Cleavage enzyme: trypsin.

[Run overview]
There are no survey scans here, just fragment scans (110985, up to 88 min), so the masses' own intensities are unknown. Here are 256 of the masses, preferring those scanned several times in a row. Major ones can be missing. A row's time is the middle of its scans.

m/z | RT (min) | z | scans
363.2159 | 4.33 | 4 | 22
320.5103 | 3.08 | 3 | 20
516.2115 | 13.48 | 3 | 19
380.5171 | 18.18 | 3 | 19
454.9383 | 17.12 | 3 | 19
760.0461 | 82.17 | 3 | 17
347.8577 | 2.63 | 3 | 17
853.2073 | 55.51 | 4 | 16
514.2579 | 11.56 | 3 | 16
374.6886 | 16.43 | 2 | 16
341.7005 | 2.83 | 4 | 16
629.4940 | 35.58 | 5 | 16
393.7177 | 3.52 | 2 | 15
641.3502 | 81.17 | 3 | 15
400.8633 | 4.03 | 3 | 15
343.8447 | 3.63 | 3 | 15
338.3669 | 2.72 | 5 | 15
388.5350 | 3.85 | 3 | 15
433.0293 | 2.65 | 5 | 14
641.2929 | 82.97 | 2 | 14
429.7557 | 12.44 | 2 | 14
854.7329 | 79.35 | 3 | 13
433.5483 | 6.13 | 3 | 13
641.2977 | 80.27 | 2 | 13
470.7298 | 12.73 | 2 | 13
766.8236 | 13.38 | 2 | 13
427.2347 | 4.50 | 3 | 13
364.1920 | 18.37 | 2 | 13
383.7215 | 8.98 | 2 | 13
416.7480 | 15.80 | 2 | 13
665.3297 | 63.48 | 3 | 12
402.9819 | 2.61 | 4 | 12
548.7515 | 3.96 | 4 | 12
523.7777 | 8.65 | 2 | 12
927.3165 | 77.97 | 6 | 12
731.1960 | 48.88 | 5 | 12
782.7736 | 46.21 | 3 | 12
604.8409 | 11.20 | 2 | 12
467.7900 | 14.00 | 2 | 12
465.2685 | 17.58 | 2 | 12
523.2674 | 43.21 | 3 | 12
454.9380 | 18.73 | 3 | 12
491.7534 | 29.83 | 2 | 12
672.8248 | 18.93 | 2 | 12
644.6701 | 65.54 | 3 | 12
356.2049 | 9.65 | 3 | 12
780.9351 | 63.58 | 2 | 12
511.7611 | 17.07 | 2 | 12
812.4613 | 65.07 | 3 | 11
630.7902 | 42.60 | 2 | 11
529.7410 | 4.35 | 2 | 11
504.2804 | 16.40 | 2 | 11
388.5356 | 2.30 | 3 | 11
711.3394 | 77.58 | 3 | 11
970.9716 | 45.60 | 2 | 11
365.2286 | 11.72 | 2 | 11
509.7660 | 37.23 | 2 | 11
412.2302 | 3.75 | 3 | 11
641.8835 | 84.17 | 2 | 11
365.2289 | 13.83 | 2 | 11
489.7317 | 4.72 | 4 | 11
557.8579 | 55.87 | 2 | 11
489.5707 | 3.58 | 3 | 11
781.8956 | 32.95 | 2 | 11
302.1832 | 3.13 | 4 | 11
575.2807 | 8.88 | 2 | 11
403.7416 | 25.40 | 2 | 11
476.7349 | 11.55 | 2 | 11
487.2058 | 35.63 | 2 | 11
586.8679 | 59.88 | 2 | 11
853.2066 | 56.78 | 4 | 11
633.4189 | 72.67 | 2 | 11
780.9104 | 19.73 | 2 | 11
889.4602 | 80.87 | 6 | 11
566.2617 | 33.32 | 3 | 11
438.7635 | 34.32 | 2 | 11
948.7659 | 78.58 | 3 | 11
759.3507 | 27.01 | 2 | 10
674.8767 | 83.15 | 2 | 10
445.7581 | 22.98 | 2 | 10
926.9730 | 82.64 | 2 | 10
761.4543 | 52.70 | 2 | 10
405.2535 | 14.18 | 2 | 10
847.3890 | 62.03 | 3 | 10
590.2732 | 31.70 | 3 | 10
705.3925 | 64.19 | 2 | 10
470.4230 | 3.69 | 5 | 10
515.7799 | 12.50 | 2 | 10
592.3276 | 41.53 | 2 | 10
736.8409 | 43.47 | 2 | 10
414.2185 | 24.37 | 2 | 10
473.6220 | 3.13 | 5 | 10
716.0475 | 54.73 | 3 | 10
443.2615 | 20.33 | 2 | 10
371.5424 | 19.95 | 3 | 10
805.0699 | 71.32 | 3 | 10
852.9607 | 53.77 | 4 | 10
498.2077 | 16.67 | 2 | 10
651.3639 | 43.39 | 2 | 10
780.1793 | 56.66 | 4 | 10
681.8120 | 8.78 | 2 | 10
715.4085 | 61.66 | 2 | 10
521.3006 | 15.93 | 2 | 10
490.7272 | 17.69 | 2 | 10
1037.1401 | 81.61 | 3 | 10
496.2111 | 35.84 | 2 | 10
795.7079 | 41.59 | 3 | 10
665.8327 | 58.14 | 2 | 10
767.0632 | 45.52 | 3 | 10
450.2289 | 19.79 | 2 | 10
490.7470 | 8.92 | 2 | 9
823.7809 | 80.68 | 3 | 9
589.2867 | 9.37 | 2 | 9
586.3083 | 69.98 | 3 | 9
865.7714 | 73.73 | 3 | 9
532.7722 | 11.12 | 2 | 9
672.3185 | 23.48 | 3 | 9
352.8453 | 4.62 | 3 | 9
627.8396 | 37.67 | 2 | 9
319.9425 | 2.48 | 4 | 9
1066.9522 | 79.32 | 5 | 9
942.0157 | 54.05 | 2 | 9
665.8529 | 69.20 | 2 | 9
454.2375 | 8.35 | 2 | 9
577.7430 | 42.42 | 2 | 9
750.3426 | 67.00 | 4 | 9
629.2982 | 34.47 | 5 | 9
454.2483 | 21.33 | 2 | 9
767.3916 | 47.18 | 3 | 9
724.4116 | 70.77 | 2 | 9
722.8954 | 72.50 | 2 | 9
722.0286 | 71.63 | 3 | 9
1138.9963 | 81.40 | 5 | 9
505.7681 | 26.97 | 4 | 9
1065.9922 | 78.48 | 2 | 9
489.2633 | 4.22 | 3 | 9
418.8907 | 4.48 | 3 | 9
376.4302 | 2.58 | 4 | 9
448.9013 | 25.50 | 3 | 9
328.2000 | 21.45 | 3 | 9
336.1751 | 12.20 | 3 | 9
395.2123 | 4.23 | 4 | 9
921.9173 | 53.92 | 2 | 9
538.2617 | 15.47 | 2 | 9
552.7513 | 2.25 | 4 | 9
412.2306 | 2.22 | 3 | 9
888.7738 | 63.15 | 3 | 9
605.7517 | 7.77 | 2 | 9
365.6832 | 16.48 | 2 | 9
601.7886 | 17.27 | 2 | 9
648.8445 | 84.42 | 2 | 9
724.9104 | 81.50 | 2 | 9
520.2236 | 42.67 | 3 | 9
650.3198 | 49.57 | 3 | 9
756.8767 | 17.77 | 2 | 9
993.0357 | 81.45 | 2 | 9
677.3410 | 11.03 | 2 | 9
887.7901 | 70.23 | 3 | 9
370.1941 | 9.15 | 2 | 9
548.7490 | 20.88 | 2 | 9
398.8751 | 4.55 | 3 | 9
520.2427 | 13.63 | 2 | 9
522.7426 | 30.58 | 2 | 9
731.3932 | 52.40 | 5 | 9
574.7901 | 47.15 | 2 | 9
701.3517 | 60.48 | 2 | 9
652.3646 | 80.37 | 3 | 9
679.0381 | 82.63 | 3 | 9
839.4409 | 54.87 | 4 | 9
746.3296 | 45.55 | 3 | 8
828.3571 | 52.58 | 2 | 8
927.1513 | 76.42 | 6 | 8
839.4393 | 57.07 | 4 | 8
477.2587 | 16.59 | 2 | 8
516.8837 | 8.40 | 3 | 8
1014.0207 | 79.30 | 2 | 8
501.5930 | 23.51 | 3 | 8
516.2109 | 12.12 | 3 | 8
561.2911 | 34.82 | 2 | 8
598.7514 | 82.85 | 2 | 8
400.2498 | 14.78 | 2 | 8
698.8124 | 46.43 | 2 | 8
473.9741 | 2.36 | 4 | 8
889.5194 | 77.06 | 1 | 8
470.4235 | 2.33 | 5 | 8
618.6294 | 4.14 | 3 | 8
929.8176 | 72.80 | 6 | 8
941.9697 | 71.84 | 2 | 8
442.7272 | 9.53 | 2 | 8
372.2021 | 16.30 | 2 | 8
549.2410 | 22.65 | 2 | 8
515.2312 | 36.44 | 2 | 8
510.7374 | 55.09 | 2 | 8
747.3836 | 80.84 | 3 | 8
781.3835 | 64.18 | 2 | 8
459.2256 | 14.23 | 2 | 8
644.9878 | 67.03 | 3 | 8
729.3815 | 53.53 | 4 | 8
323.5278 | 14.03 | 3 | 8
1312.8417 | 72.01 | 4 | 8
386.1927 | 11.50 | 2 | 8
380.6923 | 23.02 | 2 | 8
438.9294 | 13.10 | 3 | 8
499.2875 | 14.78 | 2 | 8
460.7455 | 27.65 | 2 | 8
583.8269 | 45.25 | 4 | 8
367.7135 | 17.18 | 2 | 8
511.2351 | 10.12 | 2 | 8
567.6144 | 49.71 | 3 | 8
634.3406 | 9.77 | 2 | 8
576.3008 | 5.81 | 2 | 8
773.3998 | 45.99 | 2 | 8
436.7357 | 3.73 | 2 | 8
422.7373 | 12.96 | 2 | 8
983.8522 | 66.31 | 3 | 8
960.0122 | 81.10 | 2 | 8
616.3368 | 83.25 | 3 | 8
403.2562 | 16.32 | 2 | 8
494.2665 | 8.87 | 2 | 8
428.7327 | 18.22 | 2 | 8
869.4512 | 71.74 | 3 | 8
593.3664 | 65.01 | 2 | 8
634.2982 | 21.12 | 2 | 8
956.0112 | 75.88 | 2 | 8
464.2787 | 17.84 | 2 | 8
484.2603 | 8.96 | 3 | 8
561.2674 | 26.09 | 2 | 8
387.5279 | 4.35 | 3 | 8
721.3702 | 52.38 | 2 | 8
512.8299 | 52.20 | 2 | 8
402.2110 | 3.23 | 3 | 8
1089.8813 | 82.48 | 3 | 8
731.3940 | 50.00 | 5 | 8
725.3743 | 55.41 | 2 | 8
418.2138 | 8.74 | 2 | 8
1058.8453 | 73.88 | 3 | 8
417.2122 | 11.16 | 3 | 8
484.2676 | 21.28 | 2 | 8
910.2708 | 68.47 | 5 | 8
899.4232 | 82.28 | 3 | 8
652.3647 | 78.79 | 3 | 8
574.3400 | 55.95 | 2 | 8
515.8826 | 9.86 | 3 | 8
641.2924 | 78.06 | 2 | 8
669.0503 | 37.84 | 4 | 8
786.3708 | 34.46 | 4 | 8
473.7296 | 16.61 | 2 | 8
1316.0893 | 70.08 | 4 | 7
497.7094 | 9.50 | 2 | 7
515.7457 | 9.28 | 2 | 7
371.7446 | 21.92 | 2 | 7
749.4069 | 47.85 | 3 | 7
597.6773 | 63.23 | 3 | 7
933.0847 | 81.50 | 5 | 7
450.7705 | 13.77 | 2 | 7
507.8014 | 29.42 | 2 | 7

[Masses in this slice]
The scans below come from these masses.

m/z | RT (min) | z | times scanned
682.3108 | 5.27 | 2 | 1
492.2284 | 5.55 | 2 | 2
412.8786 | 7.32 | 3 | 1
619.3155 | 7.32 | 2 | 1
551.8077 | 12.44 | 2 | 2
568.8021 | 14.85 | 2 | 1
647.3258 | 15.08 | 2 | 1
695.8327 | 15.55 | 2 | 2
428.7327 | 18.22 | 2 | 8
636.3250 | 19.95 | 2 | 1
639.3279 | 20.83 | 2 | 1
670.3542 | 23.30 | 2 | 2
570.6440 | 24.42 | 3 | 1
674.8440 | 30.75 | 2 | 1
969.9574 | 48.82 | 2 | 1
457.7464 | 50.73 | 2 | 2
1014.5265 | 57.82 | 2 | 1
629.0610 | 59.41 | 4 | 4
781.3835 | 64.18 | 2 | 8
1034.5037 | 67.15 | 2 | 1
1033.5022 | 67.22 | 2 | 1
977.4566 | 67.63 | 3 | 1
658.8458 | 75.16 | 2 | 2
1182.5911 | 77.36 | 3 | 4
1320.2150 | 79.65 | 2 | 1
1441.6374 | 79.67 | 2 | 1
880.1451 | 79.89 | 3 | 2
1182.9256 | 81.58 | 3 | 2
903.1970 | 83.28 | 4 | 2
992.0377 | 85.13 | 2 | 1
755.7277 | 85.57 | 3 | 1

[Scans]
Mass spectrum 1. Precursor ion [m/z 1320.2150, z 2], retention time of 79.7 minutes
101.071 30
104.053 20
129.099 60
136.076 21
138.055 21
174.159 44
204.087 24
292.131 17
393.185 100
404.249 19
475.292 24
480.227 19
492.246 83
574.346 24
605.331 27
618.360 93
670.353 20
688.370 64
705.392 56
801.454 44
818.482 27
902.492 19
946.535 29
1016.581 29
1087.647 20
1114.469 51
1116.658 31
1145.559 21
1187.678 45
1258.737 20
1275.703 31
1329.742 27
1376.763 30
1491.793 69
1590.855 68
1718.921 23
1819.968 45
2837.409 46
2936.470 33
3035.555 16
Matched peaks: b4 at 492.246; y15 at 1491.793; y16 at 1590.855; b6-18 at 688.370; y18 at 1819.968; y23^2+ at 1187.678; b7-18 at 801.454; y13 at 1275.703; Q immonium at 101.071; y14 at 1376.763; y10 at 1016.581; b5 at 605.331; y6 at 574.346; y5 at 475.292; y17 at 1718.921; Y immonium at 136.076; y11 at 1087.647; b8-18 at 902.492; y4 at 404.249; internal YQ at 292.131
Top hit: TYQVITLTQVDTSTATLLDVASVAK as its M+1 isotope
Chance of being right: 0.99

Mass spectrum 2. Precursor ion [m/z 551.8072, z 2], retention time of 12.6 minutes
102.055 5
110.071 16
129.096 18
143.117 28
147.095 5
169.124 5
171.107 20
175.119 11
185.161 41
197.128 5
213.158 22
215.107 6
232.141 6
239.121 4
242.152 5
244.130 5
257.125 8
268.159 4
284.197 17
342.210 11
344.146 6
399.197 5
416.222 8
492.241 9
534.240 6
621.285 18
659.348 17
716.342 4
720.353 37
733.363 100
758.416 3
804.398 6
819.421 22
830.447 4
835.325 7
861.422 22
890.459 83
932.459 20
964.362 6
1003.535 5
Matched peaks: y8 at 890.459; y6 at 720.353; b2 at 213.158; y7 at 819.421; y5 at 621.285; b3 at 284.197; y1 at 175.119; y4 at 492.241; y9 at 1003.535; E immonium at 102.055
Top hit: VIAVVESTER
Chance of being right: 0.99

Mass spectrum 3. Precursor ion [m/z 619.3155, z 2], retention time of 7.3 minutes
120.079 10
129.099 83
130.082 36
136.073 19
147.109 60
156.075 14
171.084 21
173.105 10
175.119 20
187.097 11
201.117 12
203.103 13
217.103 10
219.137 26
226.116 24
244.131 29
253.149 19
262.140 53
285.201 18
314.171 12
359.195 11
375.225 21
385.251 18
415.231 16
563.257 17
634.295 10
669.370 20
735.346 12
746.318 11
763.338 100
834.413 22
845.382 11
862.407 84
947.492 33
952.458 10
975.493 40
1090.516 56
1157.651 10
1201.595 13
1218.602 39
Matched peaks: b6 at 763.338; b7 at 862.407; b9 at 1090.516; y2 at 262.140; b8 at 975.493; a8 at 947.492; y2-18 at 244.131; a7 at 834.413; y3 at 375.225; b4 at 563.257; a6 at 735.346; b7-17 at 845.382; b6-17 at 746.318; b5 at 634.295; y8 at 952.458
Top hit: QRYDAEVLDK as its M+1 isotope
Chance of being right: 0.99

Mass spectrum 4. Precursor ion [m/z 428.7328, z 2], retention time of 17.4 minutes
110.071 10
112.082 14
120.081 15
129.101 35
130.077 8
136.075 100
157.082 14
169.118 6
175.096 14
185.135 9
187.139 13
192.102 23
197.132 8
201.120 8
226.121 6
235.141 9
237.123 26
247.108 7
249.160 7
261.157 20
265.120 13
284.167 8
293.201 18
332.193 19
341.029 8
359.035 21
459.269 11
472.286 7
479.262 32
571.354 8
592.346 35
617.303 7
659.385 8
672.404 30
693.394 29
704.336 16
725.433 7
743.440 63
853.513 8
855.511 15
Matched peaks: Y immonium at 136.075; y5 at 592.346; y4 at 479.262; y6 at 693.394; a2 at 237.123; y2 at 261.157; y3 at 332.193; F immonium at 120.081; b2 at 265.120; b2-18 at 247.108
Top hit: YTIFANK
Chance of being right: 0.99

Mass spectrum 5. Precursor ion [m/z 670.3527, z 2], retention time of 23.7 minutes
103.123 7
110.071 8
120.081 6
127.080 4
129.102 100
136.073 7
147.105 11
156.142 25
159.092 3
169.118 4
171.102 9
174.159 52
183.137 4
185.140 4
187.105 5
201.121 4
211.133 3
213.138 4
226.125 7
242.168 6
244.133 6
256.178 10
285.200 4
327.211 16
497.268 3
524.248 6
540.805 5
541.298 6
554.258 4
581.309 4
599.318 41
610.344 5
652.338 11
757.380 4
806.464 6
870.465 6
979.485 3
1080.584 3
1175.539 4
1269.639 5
Matched peaks: H immonium at 110.071; y7 at 870.465; y7-64 at 806.464; y9^2+ at 540.805; y5 at 610.344; y6 at 757.380
Top hit: SGNPLLM(+15.99)LQGHR as its M+1 isotope
Chance of being right: 0.90

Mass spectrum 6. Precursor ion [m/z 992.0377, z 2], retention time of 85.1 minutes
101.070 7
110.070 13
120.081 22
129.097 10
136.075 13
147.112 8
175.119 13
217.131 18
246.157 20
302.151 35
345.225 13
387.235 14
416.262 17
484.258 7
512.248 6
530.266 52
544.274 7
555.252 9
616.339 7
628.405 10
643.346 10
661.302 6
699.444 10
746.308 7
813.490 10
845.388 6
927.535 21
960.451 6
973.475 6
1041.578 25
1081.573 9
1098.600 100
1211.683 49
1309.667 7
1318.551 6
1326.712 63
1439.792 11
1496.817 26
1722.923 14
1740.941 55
Matched peaks: y11 at 1098.600; y13 at 1326.712; y17 at 1740.941; y12 at 1211.683; internal PFG at 302.151; y15 at 1496.817; y10 at 1041.578; F immonium at 120.081; y9 at 927.535; y2 at 246.157; y4 at 416.262; y17-18 at 1722.923; y1 at 175.119; y3 at 345.225; y14 at 1439.792; y8 at 813.490; internal PFGLDL at 643.346; y6 at 628.405; y7 at 699.444; y11-17 at 1081.573; b5 at 544.274
Top hit: (+42.01)-SIPFGLDLGNNNAVLAVAR
Chance of being right: 0.99

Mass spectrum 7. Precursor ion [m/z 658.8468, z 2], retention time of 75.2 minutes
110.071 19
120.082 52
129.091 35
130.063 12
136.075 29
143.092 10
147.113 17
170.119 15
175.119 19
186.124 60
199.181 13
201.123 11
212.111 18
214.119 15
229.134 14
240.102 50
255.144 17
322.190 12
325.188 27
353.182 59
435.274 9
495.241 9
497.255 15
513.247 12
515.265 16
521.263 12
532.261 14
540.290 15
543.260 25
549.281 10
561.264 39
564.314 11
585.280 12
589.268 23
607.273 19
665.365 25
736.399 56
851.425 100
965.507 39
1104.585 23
Matched peaks: y7 at 851.425; b3 at 353.182; y6 at 736.399; F immonium at 120.082; b2 at 240.102; a3 at 325.188; y5 at 665.365; y1 at 175.119; y2 at 322.190; y4 at 564.314; y3 at 435.274
Top hit: (-17.03)-QQLLDATEIFR
Chance of being right: 0.99

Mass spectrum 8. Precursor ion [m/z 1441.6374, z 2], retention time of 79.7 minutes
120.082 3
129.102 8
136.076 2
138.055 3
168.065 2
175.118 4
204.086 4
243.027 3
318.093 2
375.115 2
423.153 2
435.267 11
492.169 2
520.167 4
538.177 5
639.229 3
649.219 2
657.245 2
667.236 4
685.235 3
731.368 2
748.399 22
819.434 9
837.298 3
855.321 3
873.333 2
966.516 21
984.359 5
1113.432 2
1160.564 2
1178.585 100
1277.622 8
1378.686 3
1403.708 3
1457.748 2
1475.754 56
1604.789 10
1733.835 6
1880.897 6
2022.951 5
Matched peaks: y10 at 1178.585; y13 at 1475.754; y6 at 748.399; y8 at 966.516; y3 at 435.267; y14 at 1604.789; y7 at 819.434; y15 at 1733.835; y16 at 1880.897; b9-18 at 984.359; b5 at 538.177; b6-18 at 667.236; y1 at 175.118; b5-18 at 520.167; b6 at 685.235; y12 at 1378.686; b8-18 at 855.321; F immonium at 120.082; Y immonium at 136.076; b4 at 423.153; y10-18 at 1160.564; internal GSDD at 375.115; y13-18 at 1457.748; y6-17 at 731.368; b8 at 873.333; internal SDD at 318.093
Top hit: YGSDDFSTEFEEPTVPDFAPTDFLR
Chance of being right: 0.99

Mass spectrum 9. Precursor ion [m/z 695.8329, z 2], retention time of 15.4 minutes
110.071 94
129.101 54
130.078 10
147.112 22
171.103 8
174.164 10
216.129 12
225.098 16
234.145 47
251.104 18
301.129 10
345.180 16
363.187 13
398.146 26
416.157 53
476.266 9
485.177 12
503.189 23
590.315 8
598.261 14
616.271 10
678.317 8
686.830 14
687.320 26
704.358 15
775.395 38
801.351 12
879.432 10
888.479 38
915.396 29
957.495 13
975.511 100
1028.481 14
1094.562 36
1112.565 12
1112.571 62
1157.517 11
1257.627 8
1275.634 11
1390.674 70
Matched peaks: y9 at 975.511; H immonium at 110.071; y10 at 1112.571; y1-18 at 129.101; b3 at 416.157; y2 at 234.145; y8 at 888.479; y7 at 775.395; y10-18 at 1094.562; b8 at 915.396; b3-18 at 398.146; b4 at 503.189; y1 at 147.112; a2 at 251.104; y3-18 at 345.180; internal HS at 225.098; y6 at 704.358; b9 at 1028.481; b5-18 at 598.261; precursor-18^2+ at 686.830; y3 at 363.187; y9-18 at 957.495; b4-18 at 485.177; b7 at 801.351; y11 at 1275.634; b10 at 1157.517; internal YH at 301.129; b5 at 616.271; y11-18 at 1257.627; y5 at 590.315
Top hit: DYHSLANNLESK
Chance of being right: 0.99

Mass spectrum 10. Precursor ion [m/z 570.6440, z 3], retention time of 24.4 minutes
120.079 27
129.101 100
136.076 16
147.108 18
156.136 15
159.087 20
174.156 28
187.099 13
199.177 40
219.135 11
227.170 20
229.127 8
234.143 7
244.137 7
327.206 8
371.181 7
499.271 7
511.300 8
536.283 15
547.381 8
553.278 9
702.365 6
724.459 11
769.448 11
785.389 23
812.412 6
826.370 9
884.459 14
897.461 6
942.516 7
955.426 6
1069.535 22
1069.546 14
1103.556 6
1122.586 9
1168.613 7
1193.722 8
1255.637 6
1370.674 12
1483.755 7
Matched peaks: y1-18 at 129.101; a2 at 199.177; y8 at 785.389; y11 at 1069.535; y9 at 884.459; y14 at 1370.674; y2 at 234.143; y15 at 1483.755; y12 at 1168.613; y13 at 1255.637
Top hit: LLIDSVGQVGSHAQASK
Chance of being right: 0.99

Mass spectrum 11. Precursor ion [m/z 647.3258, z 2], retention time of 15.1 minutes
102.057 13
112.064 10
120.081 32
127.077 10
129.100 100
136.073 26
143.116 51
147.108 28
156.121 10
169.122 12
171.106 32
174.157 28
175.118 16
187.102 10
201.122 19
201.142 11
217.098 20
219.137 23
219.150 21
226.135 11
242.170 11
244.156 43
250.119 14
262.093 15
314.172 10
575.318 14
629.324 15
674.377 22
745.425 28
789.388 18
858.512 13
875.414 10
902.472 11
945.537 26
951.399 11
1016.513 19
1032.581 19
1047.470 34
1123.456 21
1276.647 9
Matched peaks: y7 at 745.425; y9 at 945.537; y6 at 674.377; y10 at 1032.581; y1 at 175.118; y5 at 575.318; E immonium at 102.057; y8 at 858.512
Top hit: M(+15.99)NSSLAVTAVER
Chance of being right: 0.99

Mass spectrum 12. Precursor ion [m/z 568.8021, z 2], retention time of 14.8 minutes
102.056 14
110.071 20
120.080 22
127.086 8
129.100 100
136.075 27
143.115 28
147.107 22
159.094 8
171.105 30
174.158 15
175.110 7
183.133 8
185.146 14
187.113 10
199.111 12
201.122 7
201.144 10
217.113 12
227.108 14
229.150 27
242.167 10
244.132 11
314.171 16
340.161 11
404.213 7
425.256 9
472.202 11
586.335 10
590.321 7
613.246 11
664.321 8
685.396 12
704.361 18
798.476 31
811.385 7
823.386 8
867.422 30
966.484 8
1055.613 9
Matched peaks: y8 at 867.422; Y immonium at 136.075; y7 at 704.361; y9 at 966.484; y6 at 590.321; y2-17 at 201.122; y4 at 404.213
Top hit: GLVYNSVADAK
Chance of being right: 0.90

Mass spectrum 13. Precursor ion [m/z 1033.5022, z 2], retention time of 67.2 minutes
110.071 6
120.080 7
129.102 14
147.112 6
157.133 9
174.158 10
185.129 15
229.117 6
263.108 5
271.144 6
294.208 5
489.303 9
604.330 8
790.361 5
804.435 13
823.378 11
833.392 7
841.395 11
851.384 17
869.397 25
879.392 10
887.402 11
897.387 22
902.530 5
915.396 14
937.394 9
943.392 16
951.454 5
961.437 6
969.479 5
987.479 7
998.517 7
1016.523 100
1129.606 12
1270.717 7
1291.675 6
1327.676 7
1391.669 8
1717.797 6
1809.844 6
Matched peaks: y9 at 1016.523; b2 at 185.129; y1-18 at 129.102; y10 at 1129.606; b8 at 937.394; y4 at 489.303; a2 at 157.133; y12 at 1391.669; y5 at 604.330; F immonium at 120.080; y9-18 at 998.517; y12-64 at 1327.676; y1 at 147.112; internal LD at 229.117; b7 at 790.361
Top hit: ALLDDFDM(+15.99)IPDSLDTQIK
Chance of being right: 0.99

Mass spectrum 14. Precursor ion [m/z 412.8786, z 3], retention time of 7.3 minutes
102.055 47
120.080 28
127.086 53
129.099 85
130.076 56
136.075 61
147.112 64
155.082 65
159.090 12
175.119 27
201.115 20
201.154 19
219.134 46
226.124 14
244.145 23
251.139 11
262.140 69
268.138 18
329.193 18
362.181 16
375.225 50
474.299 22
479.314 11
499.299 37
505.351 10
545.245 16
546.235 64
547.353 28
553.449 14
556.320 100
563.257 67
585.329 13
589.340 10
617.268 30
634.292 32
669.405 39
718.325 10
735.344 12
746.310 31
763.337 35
Matched peaks: y2 at 262.140; b4 at 563.257; b4-17 at 546.235; y1 at 147.112; Y immonium at 136.075; y3 at 375.225; E immonium at 102.055; b6 at 763.337; b5 at 634.292; b6-17 at 746.310; b5-17 at 617.268; y4 at 474.299; b2-17 at 268.138; b4-18 at 545.245; y5-18 at 585.329; a6 at 735.344
Top hit: QRYDAEVLDK
Chance of being right: 0.99

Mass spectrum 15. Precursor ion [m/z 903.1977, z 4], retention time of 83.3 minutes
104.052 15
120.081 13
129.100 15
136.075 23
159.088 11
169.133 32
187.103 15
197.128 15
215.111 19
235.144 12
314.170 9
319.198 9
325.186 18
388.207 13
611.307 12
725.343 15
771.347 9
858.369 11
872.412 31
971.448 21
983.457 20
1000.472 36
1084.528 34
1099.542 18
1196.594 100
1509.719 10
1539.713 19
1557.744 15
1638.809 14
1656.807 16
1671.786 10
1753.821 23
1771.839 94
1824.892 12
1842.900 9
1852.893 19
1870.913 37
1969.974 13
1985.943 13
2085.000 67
Matched peaks: y10 at 1196.594; b15 at 1771.839; b18 at 2085.000; b16 at 1870.913; y8 at 1000.472; b9 at 1084.528; internal VP-28 at 169.133; y7 at 872.412; b15-18 at 1753.821; Y immonium at 136.075; b8 at 971.448; y8-17 at 983.457; b16-18 at 1852.893; internal PVQ at 325.186; y9 at 1099.542; b14 at 1656.807; M immonium at 104.052; internal VP at 197.128; b13 at 1557.744; y6 at 725.343; b14-18 at 1638.809; b17 at 1969.974; F immonium at 120.081; a2 at 235.144; y5 at 611.307; b7 at 858.369; internal VDV at 314.170; y3 at 319.198; a16 at 1842.900
Top hit: VYDDLDHLLKDETVDVVDVMVPVQFNYETAK
Chance of being right: 0.99

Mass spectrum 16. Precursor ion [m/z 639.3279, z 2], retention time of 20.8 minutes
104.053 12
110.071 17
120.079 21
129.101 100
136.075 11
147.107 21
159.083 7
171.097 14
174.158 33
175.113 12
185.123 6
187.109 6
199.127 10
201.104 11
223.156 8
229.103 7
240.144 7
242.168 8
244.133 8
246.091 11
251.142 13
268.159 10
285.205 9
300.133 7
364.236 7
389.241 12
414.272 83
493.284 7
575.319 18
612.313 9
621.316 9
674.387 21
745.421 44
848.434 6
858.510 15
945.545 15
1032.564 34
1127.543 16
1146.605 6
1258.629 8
Compared with scan 11, the neutral mass is about 16.00 Da lighter. Recurring here: scan 11's y5, y6, y7, y8, y9 and y10.
Matched peaks: y7 at 745.421; y10 at 1032.564; y6 at 674.387; y5 at 575.319; y8 at 858.510; y9 at 945.545; M immonium at 104.053; b2 at 246.091; y11 at 1146.605
Top hit: MNSSLAVTAVER
Chance of being right: 0.99

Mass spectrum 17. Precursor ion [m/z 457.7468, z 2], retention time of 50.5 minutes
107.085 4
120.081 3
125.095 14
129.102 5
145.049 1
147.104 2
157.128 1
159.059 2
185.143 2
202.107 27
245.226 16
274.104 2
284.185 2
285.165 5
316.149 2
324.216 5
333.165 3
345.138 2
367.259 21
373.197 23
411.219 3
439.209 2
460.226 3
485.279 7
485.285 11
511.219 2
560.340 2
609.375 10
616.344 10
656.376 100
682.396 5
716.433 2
Matched peaks: -
Top hit: not identified

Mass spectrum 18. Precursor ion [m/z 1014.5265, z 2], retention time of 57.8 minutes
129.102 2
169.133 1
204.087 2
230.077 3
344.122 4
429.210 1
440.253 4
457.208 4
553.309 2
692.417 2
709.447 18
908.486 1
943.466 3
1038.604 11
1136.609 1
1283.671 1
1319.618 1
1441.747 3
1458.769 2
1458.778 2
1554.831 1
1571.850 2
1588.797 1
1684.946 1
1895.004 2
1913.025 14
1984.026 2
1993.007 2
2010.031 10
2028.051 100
Matched peaks: precursor at 2028.051; y6 at 709.447; y17 at 1913.025; y9 at 1038.604; b3 at 344.122; b4 at 457.208; y13-17 at 1441.747; b2 at 230.077; y14 at 1571.850; y6-17 at 692.417; y17-18 at 1895.004; y13 at 1458.769; a4 at 429.210; b14 at 1588.797; y15 at 1684.946; y14-17 at 1554.831; b12 at 1319.618; y10-17 at 1136.609; y8-17 at 908.486; y11-17 at 1283.671
Top hit: DNNLLGTFDLTDIRPAPR
Chance of being right: 0.90

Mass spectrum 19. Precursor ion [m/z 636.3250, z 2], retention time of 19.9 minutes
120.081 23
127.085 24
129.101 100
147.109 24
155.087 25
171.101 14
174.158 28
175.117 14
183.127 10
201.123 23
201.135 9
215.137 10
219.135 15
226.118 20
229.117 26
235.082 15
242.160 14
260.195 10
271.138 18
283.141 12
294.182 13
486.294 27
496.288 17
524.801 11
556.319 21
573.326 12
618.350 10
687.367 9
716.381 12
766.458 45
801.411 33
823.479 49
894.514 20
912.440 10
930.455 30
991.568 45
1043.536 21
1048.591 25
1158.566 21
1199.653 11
Matched peaks: y1-18 at 129.101; y7 at 801.411; y8 at 930.455; y4 at 486.294; b2 at 229.117; a2 at 201.123; y10 at 1158.566; y9 at 1043.536; y5 at 573.326; y2 at 260.195; y8-18 at 912.440; y6 at 687.367
Top hit: IDLENNSPELK
Chance of being right: 0.99

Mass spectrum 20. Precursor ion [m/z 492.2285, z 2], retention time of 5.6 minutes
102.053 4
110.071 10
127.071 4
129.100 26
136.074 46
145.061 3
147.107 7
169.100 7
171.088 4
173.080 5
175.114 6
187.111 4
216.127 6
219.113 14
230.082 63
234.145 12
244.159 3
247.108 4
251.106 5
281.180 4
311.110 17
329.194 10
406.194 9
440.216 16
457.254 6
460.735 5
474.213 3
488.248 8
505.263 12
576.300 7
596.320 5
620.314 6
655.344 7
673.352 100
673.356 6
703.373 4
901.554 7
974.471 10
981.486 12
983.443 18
Matched peaks: y7 at 673.352; Y immonium at 136.074; b2 at 311.110; internal PAVGD at 440.216; y2 at 234.145; y5 at 505.263; y4 at 406.194; y7-18 at 655.344; y6 at 576.300; b2-64 at 247.108
Top hit: YM(+15.99)PAVGDSK
Chance of being right: 0.99

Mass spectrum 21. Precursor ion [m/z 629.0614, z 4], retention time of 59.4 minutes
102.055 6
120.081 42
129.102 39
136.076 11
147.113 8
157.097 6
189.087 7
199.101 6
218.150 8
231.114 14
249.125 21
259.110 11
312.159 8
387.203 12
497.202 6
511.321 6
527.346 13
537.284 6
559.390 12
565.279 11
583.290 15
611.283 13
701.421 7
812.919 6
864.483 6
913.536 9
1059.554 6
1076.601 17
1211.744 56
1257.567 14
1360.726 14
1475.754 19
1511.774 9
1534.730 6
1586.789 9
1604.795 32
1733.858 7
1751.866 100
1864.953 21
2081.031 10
Matched peaks: y14 at 1751.866; F immonium at 120.081; y1-18 at 129.102; y13 at 1604.795; y15 at 1864.953; a2 at 249.125; y12 at 1475.754; y9 at 1076.601; y11 at 1360.726; b2-18 at 259.110; Y immonium at 136.076; y17 at 2081.031; y13-18 at 1586.789; y8 at 913.536; y2 at 218.150; y1 at 147.113; y14-18 at 1733.858; internal GV at 157.097; a1 at 102.055
Top hit: EFGVDTIFEDFHYEEKPLVAK
Chance of being right: 0.99

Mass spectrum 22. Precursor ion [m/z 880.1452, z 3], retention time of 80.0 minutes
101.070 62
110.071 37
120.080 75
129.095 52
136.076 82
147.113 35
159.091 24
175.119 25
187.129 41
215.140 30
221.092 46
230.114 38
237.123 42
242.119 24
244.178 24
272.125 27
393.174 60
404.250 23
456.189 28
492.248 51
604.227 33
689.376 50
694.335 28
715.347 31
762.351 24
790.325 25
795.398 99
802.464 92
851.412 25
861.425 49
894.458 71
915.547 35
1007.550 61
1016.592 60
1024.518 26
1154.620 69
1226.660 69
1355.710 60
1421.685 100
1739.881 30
Matched peaks: y8 at 802.464; Y immonium at 136.076; Q immonium at 101.070; y10 at 1016.592; b3 at 393.174; b4 at 492.248; y7 at 689.376; a2 at 237.123; y9 at 915.547; y1 at 147.113; y4 at 404.250
Top hit: TYQVITLTQVDTSTATLLDVASVAK
Chance of being right: 0.90

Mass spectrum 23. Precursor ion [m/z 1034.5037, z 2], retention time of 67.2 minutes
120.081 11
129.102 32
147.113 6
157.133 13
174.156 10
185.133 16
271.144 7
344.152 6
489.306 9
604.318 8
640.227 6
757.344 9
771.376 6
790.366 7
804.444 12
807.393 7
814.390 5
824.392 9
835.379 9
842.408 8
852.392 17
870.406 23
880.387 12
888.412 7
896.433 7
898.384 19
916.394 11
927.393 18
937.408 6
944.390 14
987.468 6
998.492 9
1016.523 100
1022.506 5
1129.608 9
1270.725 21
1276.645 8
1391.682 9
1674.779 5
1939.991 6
Matched peaks: y9 at 1016.523; y1-18 at 129.102; a2 at 157.133; y7 at 804.444; F immonium at 120.081; y10 at 1129.608; y4 at 489.306; y12 at 1391.682; y11 at 1276.645; y5 at 604.318; b7 at 790.366; b8 at 937.408; y1 at 147.113
Top hit: ALLDDFDM(+15.99)IPDSLDTQIK as its M+2 isotope
Chance of being right: 0.90

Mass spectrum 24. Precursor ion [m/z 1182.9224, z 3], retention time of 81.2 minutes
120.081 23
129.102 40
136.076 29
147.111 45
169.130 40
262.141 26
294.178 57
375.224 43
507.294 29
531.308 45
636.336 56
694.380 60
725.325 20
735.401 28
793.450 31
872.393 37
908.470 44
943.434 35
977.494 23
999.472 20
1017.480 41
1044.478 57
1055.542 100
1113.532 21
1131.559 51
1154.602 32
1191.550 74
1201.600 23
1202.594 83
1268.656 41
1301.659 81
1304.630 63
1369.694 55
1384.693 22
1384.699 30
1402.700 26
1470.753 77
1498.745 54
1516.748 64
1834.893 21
Matched peaks: -
Top hit: none found

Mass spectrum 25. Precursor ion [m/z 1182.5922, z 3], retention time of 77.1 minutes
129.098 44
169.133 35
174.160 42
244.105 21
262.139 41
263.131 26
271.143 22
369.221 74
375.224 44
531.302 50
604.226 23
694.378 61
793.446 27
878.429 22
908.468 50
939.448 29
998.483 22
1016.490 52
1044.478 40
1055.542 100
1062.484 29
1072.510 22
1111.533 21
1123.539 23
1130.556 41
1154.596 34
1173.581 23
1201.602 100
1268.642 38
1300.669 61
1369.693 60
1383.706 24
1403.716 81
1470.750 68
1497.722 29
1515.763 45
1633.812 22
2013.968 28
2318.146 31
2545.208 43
Matched peaks: y9 at 1055.542; b10 at 1201.602; y13 at 1470.750; y6 at 694.378; b11 at 1300.669; y12 at 1369.693; y8 at 908.468; b13 at 1515.763; y3 at 375.224; y2 at 262.139; b9 at 1130.556; y11 at 1268.642; y18-17 at 2013.968; y7 at 793.446; b12-18 at 1383.706; y14 at 1633.812
Top hit: ENLFFTHQLAVTNPVSNYTTNVFDVYGVIDK
Chance of being right: 0.99

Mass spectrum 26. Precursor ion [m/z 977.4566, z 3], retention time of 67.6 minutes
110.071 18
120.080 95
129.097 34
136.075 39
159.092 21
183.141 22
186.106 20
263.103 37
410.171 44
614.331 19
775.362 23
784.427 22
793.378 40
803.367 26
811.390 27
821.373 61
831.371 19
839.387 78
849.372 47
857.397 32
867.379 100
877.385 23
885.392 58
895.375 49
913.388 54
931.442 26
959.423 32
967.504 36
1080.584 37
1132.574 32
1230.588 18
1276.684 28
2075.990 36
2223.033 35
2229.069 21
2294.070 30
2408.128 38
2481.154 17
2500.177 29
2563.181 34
Matched peaks: F immonium at 120.080; b3 at 410.171; Y immonium at 136.075; y22 at 2408.128; y10 at 1080.584; b2 at 263.103; y19 at 2075.990; y9 at 967.504; y20 at 2223.033; y21 at 2294.070; H immonium at 110.071
Top hit: FDFLNAM(+15.99)NDEESNAHVISYLLETGGK
Chance of being right: 0.90

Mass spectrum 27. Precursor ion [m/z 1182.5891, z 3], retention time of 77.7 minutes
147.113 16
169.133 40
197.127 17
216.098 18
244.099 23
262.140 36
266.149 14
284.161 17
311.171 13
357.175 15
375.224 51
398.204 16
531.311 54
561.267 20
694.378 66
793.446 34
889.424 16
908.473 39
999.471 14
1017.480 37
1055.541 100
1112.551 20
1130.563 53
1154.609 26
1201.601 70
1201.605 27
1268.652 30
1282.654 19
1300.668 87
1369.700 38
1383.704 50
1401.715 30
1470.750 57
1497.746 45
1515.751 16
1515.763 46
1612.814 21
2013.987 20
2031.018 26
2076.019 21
The same precursor as scan 25. Recurring here: scan 25's y3, y6, y7, y8, y9, y11, y12 and y13.
Matched peaks: y9 at 1055.541; b11 at 1300.668; b10 at 1201.601; y6 at 694.378; y13 at 1470.750; y5 at 531.311; b9 at 1130.563; y3 at 375.224; b12-18 at 1383.704; b13 at 1515.763; b13-18 at 1497.746; internal PV-28 at 169.133; y8 at 908.473; y12 at 1369.700; b8 at 1017.480; y2 at 262.140; y7 at 793.446; b12 at 1401.715; y11 at 1268.652; y18 at 2031.018; y10 at 1154.609; b18 at 2076.019; b14 at 1612.814; y18-17 at 2013.987; internal PVSNY at 561.267; b9-18 at 1112.551; b11-18 at 1282.654; a2 at 216.098; internal PVS at 284.161; internal PV at 197.127; y1 at 147.113; internal NPVS at 398.204; b7 at 889.424; b3 at 357.175; b8-18 at 999.471; internal PVS-18 at 266.149; internal NPV at 311.171
Top hit: ENLFFTHQLAVTNPVSNYTTNVFDVYGVIDK
Chance of being right: 0.99

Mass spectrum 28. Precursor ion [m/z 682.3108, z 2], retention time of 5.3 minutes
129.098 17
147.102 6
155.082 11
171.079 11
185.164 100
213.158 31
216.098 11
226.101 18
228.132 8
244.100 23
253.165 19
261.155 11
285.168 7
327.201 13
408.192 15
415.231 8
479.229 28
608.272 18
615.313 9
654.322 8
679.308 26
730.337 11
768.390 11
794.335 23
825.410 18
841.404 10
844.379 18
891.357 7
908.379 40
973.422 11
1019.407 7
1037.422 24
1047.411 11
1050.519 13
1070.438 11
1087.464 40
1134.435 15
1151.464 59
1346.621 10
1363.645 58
Matched peaks: a2 at 185.164; y10 at 1151.464; y10-64 at 1087.464; y8 at 908.379; b2 at 213.158; y4 at 479.229; y6 at 679.308; y9 at 1037.422; y7 at 794.335; y5 at 608.272; y8-64 at 844.379; y10-17 at 1134.435; y3 at 408.192; b3 at 327.201; y2 at 261.155; y7-64 at 730.337; y9-64 at 973.422; y6-64 at 615.313; y4-64 at 415.231; y9-18 at 1019.407; y8-17 at 891.357
Top hit: VINENDAEAM(+15.99)NK
Chance of being right: 0.99

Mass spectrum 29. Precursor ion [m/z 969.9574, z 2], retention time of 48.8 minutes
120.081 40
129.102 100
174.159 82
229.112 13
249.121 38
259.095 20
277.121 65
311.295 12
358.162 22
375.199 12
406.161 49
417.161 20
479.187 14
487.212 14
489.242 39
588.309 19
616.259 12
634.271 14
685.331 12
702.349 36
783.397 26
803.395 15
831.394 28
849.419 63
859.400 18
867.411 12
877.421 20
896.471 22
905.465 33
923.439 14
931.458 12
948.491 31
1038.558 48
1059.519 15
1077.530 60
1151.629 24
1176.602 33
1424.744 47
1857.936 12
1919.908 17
Matched peaks: y1-18 at 129.102; b2 at 277.121; y7 at 849.419; y9 at 1077.530; b3 at 406.161; F immonium at 120.081; y4 at 489.242; a2 at 249.121; y6 at 702.349; y10 at 1176.602; y8 at 948.491; internal ELD at 358.162; internal EE at 259.095; y5 at 588.309; y9-18 at 1059.519; b5 at 634.271; y6-17 at 685.331; y8-17 at 931.458; b5-18 at 616.259; y3 at 375.199
Top hit: FEELDEVEVFNVNNNK
Chance of being right: 0.99

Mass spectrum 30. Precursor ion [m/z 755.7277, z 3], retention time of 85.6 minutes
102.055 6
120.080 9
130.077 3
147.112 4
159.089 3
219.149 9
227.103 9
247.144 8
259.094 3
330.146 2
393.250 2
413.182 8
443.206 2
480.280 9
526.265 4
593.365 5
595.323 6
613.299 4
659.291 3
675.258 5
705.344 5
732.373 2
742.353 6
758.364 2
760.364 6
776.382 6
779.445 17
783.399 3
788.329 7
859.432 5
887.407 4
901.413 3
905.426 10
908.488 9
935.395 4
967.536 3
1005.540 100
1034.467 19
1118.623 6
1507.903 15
Matched peaks: y8 at 1005.540; b9 at 1034.467; y6 at 779.445; b8 at 905.426; y7 at 908.488; internal PE at 227.103; a2 at 219.149; F immonium at 120.080; y4 at 480.280; b2 at 247.144; internal PEW at 413.182; E immonium at 102.055; b7 at 776.382; y9 at 1118.623; internal PEWLSF at 760.364; y5 at 593.365; b6 at 705.344; internal IPEW at 526.265; y1 at 147.112; b8-18 at 887.407; internal PEWLS at 613.299; W immonium at 159.089; internal EE at 259.094; y3 at 393.250; b7-18 at 758.364
Top hit: VFITDEAEELIPEWLSFVK
Chance of being right: 0.99

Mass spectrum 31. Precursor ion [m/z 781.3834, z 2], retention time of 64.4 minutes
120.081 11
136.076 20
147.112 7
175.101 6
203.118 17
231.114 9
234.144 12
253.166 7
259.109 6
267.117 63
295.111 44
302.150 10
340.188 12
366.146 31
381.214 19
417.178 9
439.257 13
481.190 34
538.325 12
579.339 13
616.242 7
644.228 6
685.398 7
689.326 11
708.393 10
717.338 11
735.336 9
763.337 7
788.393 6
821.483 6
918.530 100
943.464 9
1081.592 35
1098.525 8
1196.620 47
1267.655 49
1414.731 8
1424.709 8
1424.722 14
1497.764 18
Matched peaks: y8 at 918.530; a2 at 267.117; y11 at 1267.655; y10 at 1196.620; b2 at 295.111; y9 at 1081.592; b3 at 366.146; Y immonium at 136.076; y3 at 381.214; internal PLEV at 439.257; y2 at 234.144; internal PLEVV at 538.325; internal PLE at 340.188; F immonium at 120.081; y6 at 708.393; b3-64 at 302.150; b4-64 at 417.178; b2-64 at 231.114; y12 at 1414.731; y1 at 147.112; y7 at 821.483
Top hit: M(+15.99)FADYPLEVVFSK
Chance of being right: 0.99

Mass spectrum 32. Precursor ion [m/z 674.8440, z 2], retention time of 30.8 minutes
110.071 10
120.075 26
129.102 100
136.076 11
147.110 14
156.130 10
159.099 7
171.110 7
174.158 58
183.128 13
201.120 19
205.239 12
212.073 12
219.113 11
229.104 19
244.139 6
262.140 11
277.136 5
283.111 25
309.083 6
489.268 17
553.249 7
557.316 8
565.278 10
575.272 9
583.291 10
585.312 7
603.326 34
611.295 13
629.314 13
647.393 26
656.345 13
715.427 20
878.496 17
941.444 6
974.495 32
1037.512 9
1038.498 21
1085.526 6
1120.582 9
Matched peaks: y1-18 at 129.102; y6 at 715.427; y7 at 878.496; y4 at 489.268; Y immonium at 136.076; y2 at 262.140; y9 at 1120.582
Top hit: NNNQYLINLDK
Chance of being right: 0.85

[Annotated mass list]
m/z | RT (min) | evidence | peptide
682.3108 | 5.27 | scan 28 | VINENDAEAM(+15.99)NK
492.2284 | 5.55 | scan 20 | YM(+15.99)PAVGDSK
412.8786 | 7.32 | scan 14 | QRYDAEVLDK
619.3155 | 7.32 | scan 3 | QRYDAEVLDK as its M+1 isotope
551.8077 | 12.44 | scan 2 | VIAVVESTER
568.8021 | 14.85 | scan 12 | GLVYNSVADAK
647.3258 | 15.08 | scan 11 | M(+15.99)NSSLAVTAVER
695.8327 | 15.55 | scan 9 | DYHSLANNLESK
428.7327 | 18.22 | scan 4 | YTIFANK
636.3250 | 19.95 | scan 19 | IDLENNSPELK
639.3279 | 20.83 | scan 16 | MNSSLAVTAVER
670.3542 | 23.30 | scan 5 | SGNPLLM(+15.99)LQGHR as its M+1 isotope
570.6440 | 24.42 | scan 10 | LLIDSVGQVGSHAQASK
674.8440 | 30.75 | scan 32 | NNNQYLINLDK
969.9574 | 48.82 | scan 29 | FEELDEVEVFNVNNNK
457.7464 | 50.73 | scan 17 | unassigned
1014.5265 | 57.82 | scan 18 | DNNLLGTFDLTDIRPAPR
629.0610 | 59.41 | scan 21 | EFGVDTIFEDFHYEEKPLVAK
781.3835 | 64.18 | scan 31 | M(+15.99)FADYPLEVVFSK
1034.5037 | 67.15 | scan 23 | ALLDDFDM(+15.99)IPDSLDTQIK as its M+2 isotope
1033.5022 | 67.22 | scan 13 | ALLDDFDM(+15.99)IPDSLDTQIK
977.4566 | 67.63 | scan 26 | FDFLNAM(+15.99)NDEESNAHVISYLLETGGK
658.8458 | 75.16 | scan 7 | (-17.03)-QQLLDATEIFR
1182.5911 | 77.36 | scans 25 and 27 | ENLFFTHQLAVTNPVSNYTTNVFDVYGVIDK
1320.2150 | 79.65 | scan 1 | TYQVITLTQVDTSTATLLDVASVAK as its M+1 isotope
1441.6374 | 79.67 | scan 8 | YGSDDFSTEFEEPTVPDFAPTDFLR
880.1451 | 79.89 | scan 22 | TYQVITLTQVDTSTATLLDVASVAK
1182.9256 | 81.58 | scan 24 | unassigned
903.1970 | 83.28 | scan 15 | VYDDLDHLLKDETVDVVDVMVPVQFNYETAK
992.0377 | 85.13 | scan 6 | (+42.01)-SIPFGLDLGNNNAVLAVAR
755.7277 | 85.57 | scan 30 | VFITDEAEELIPEWLSFVK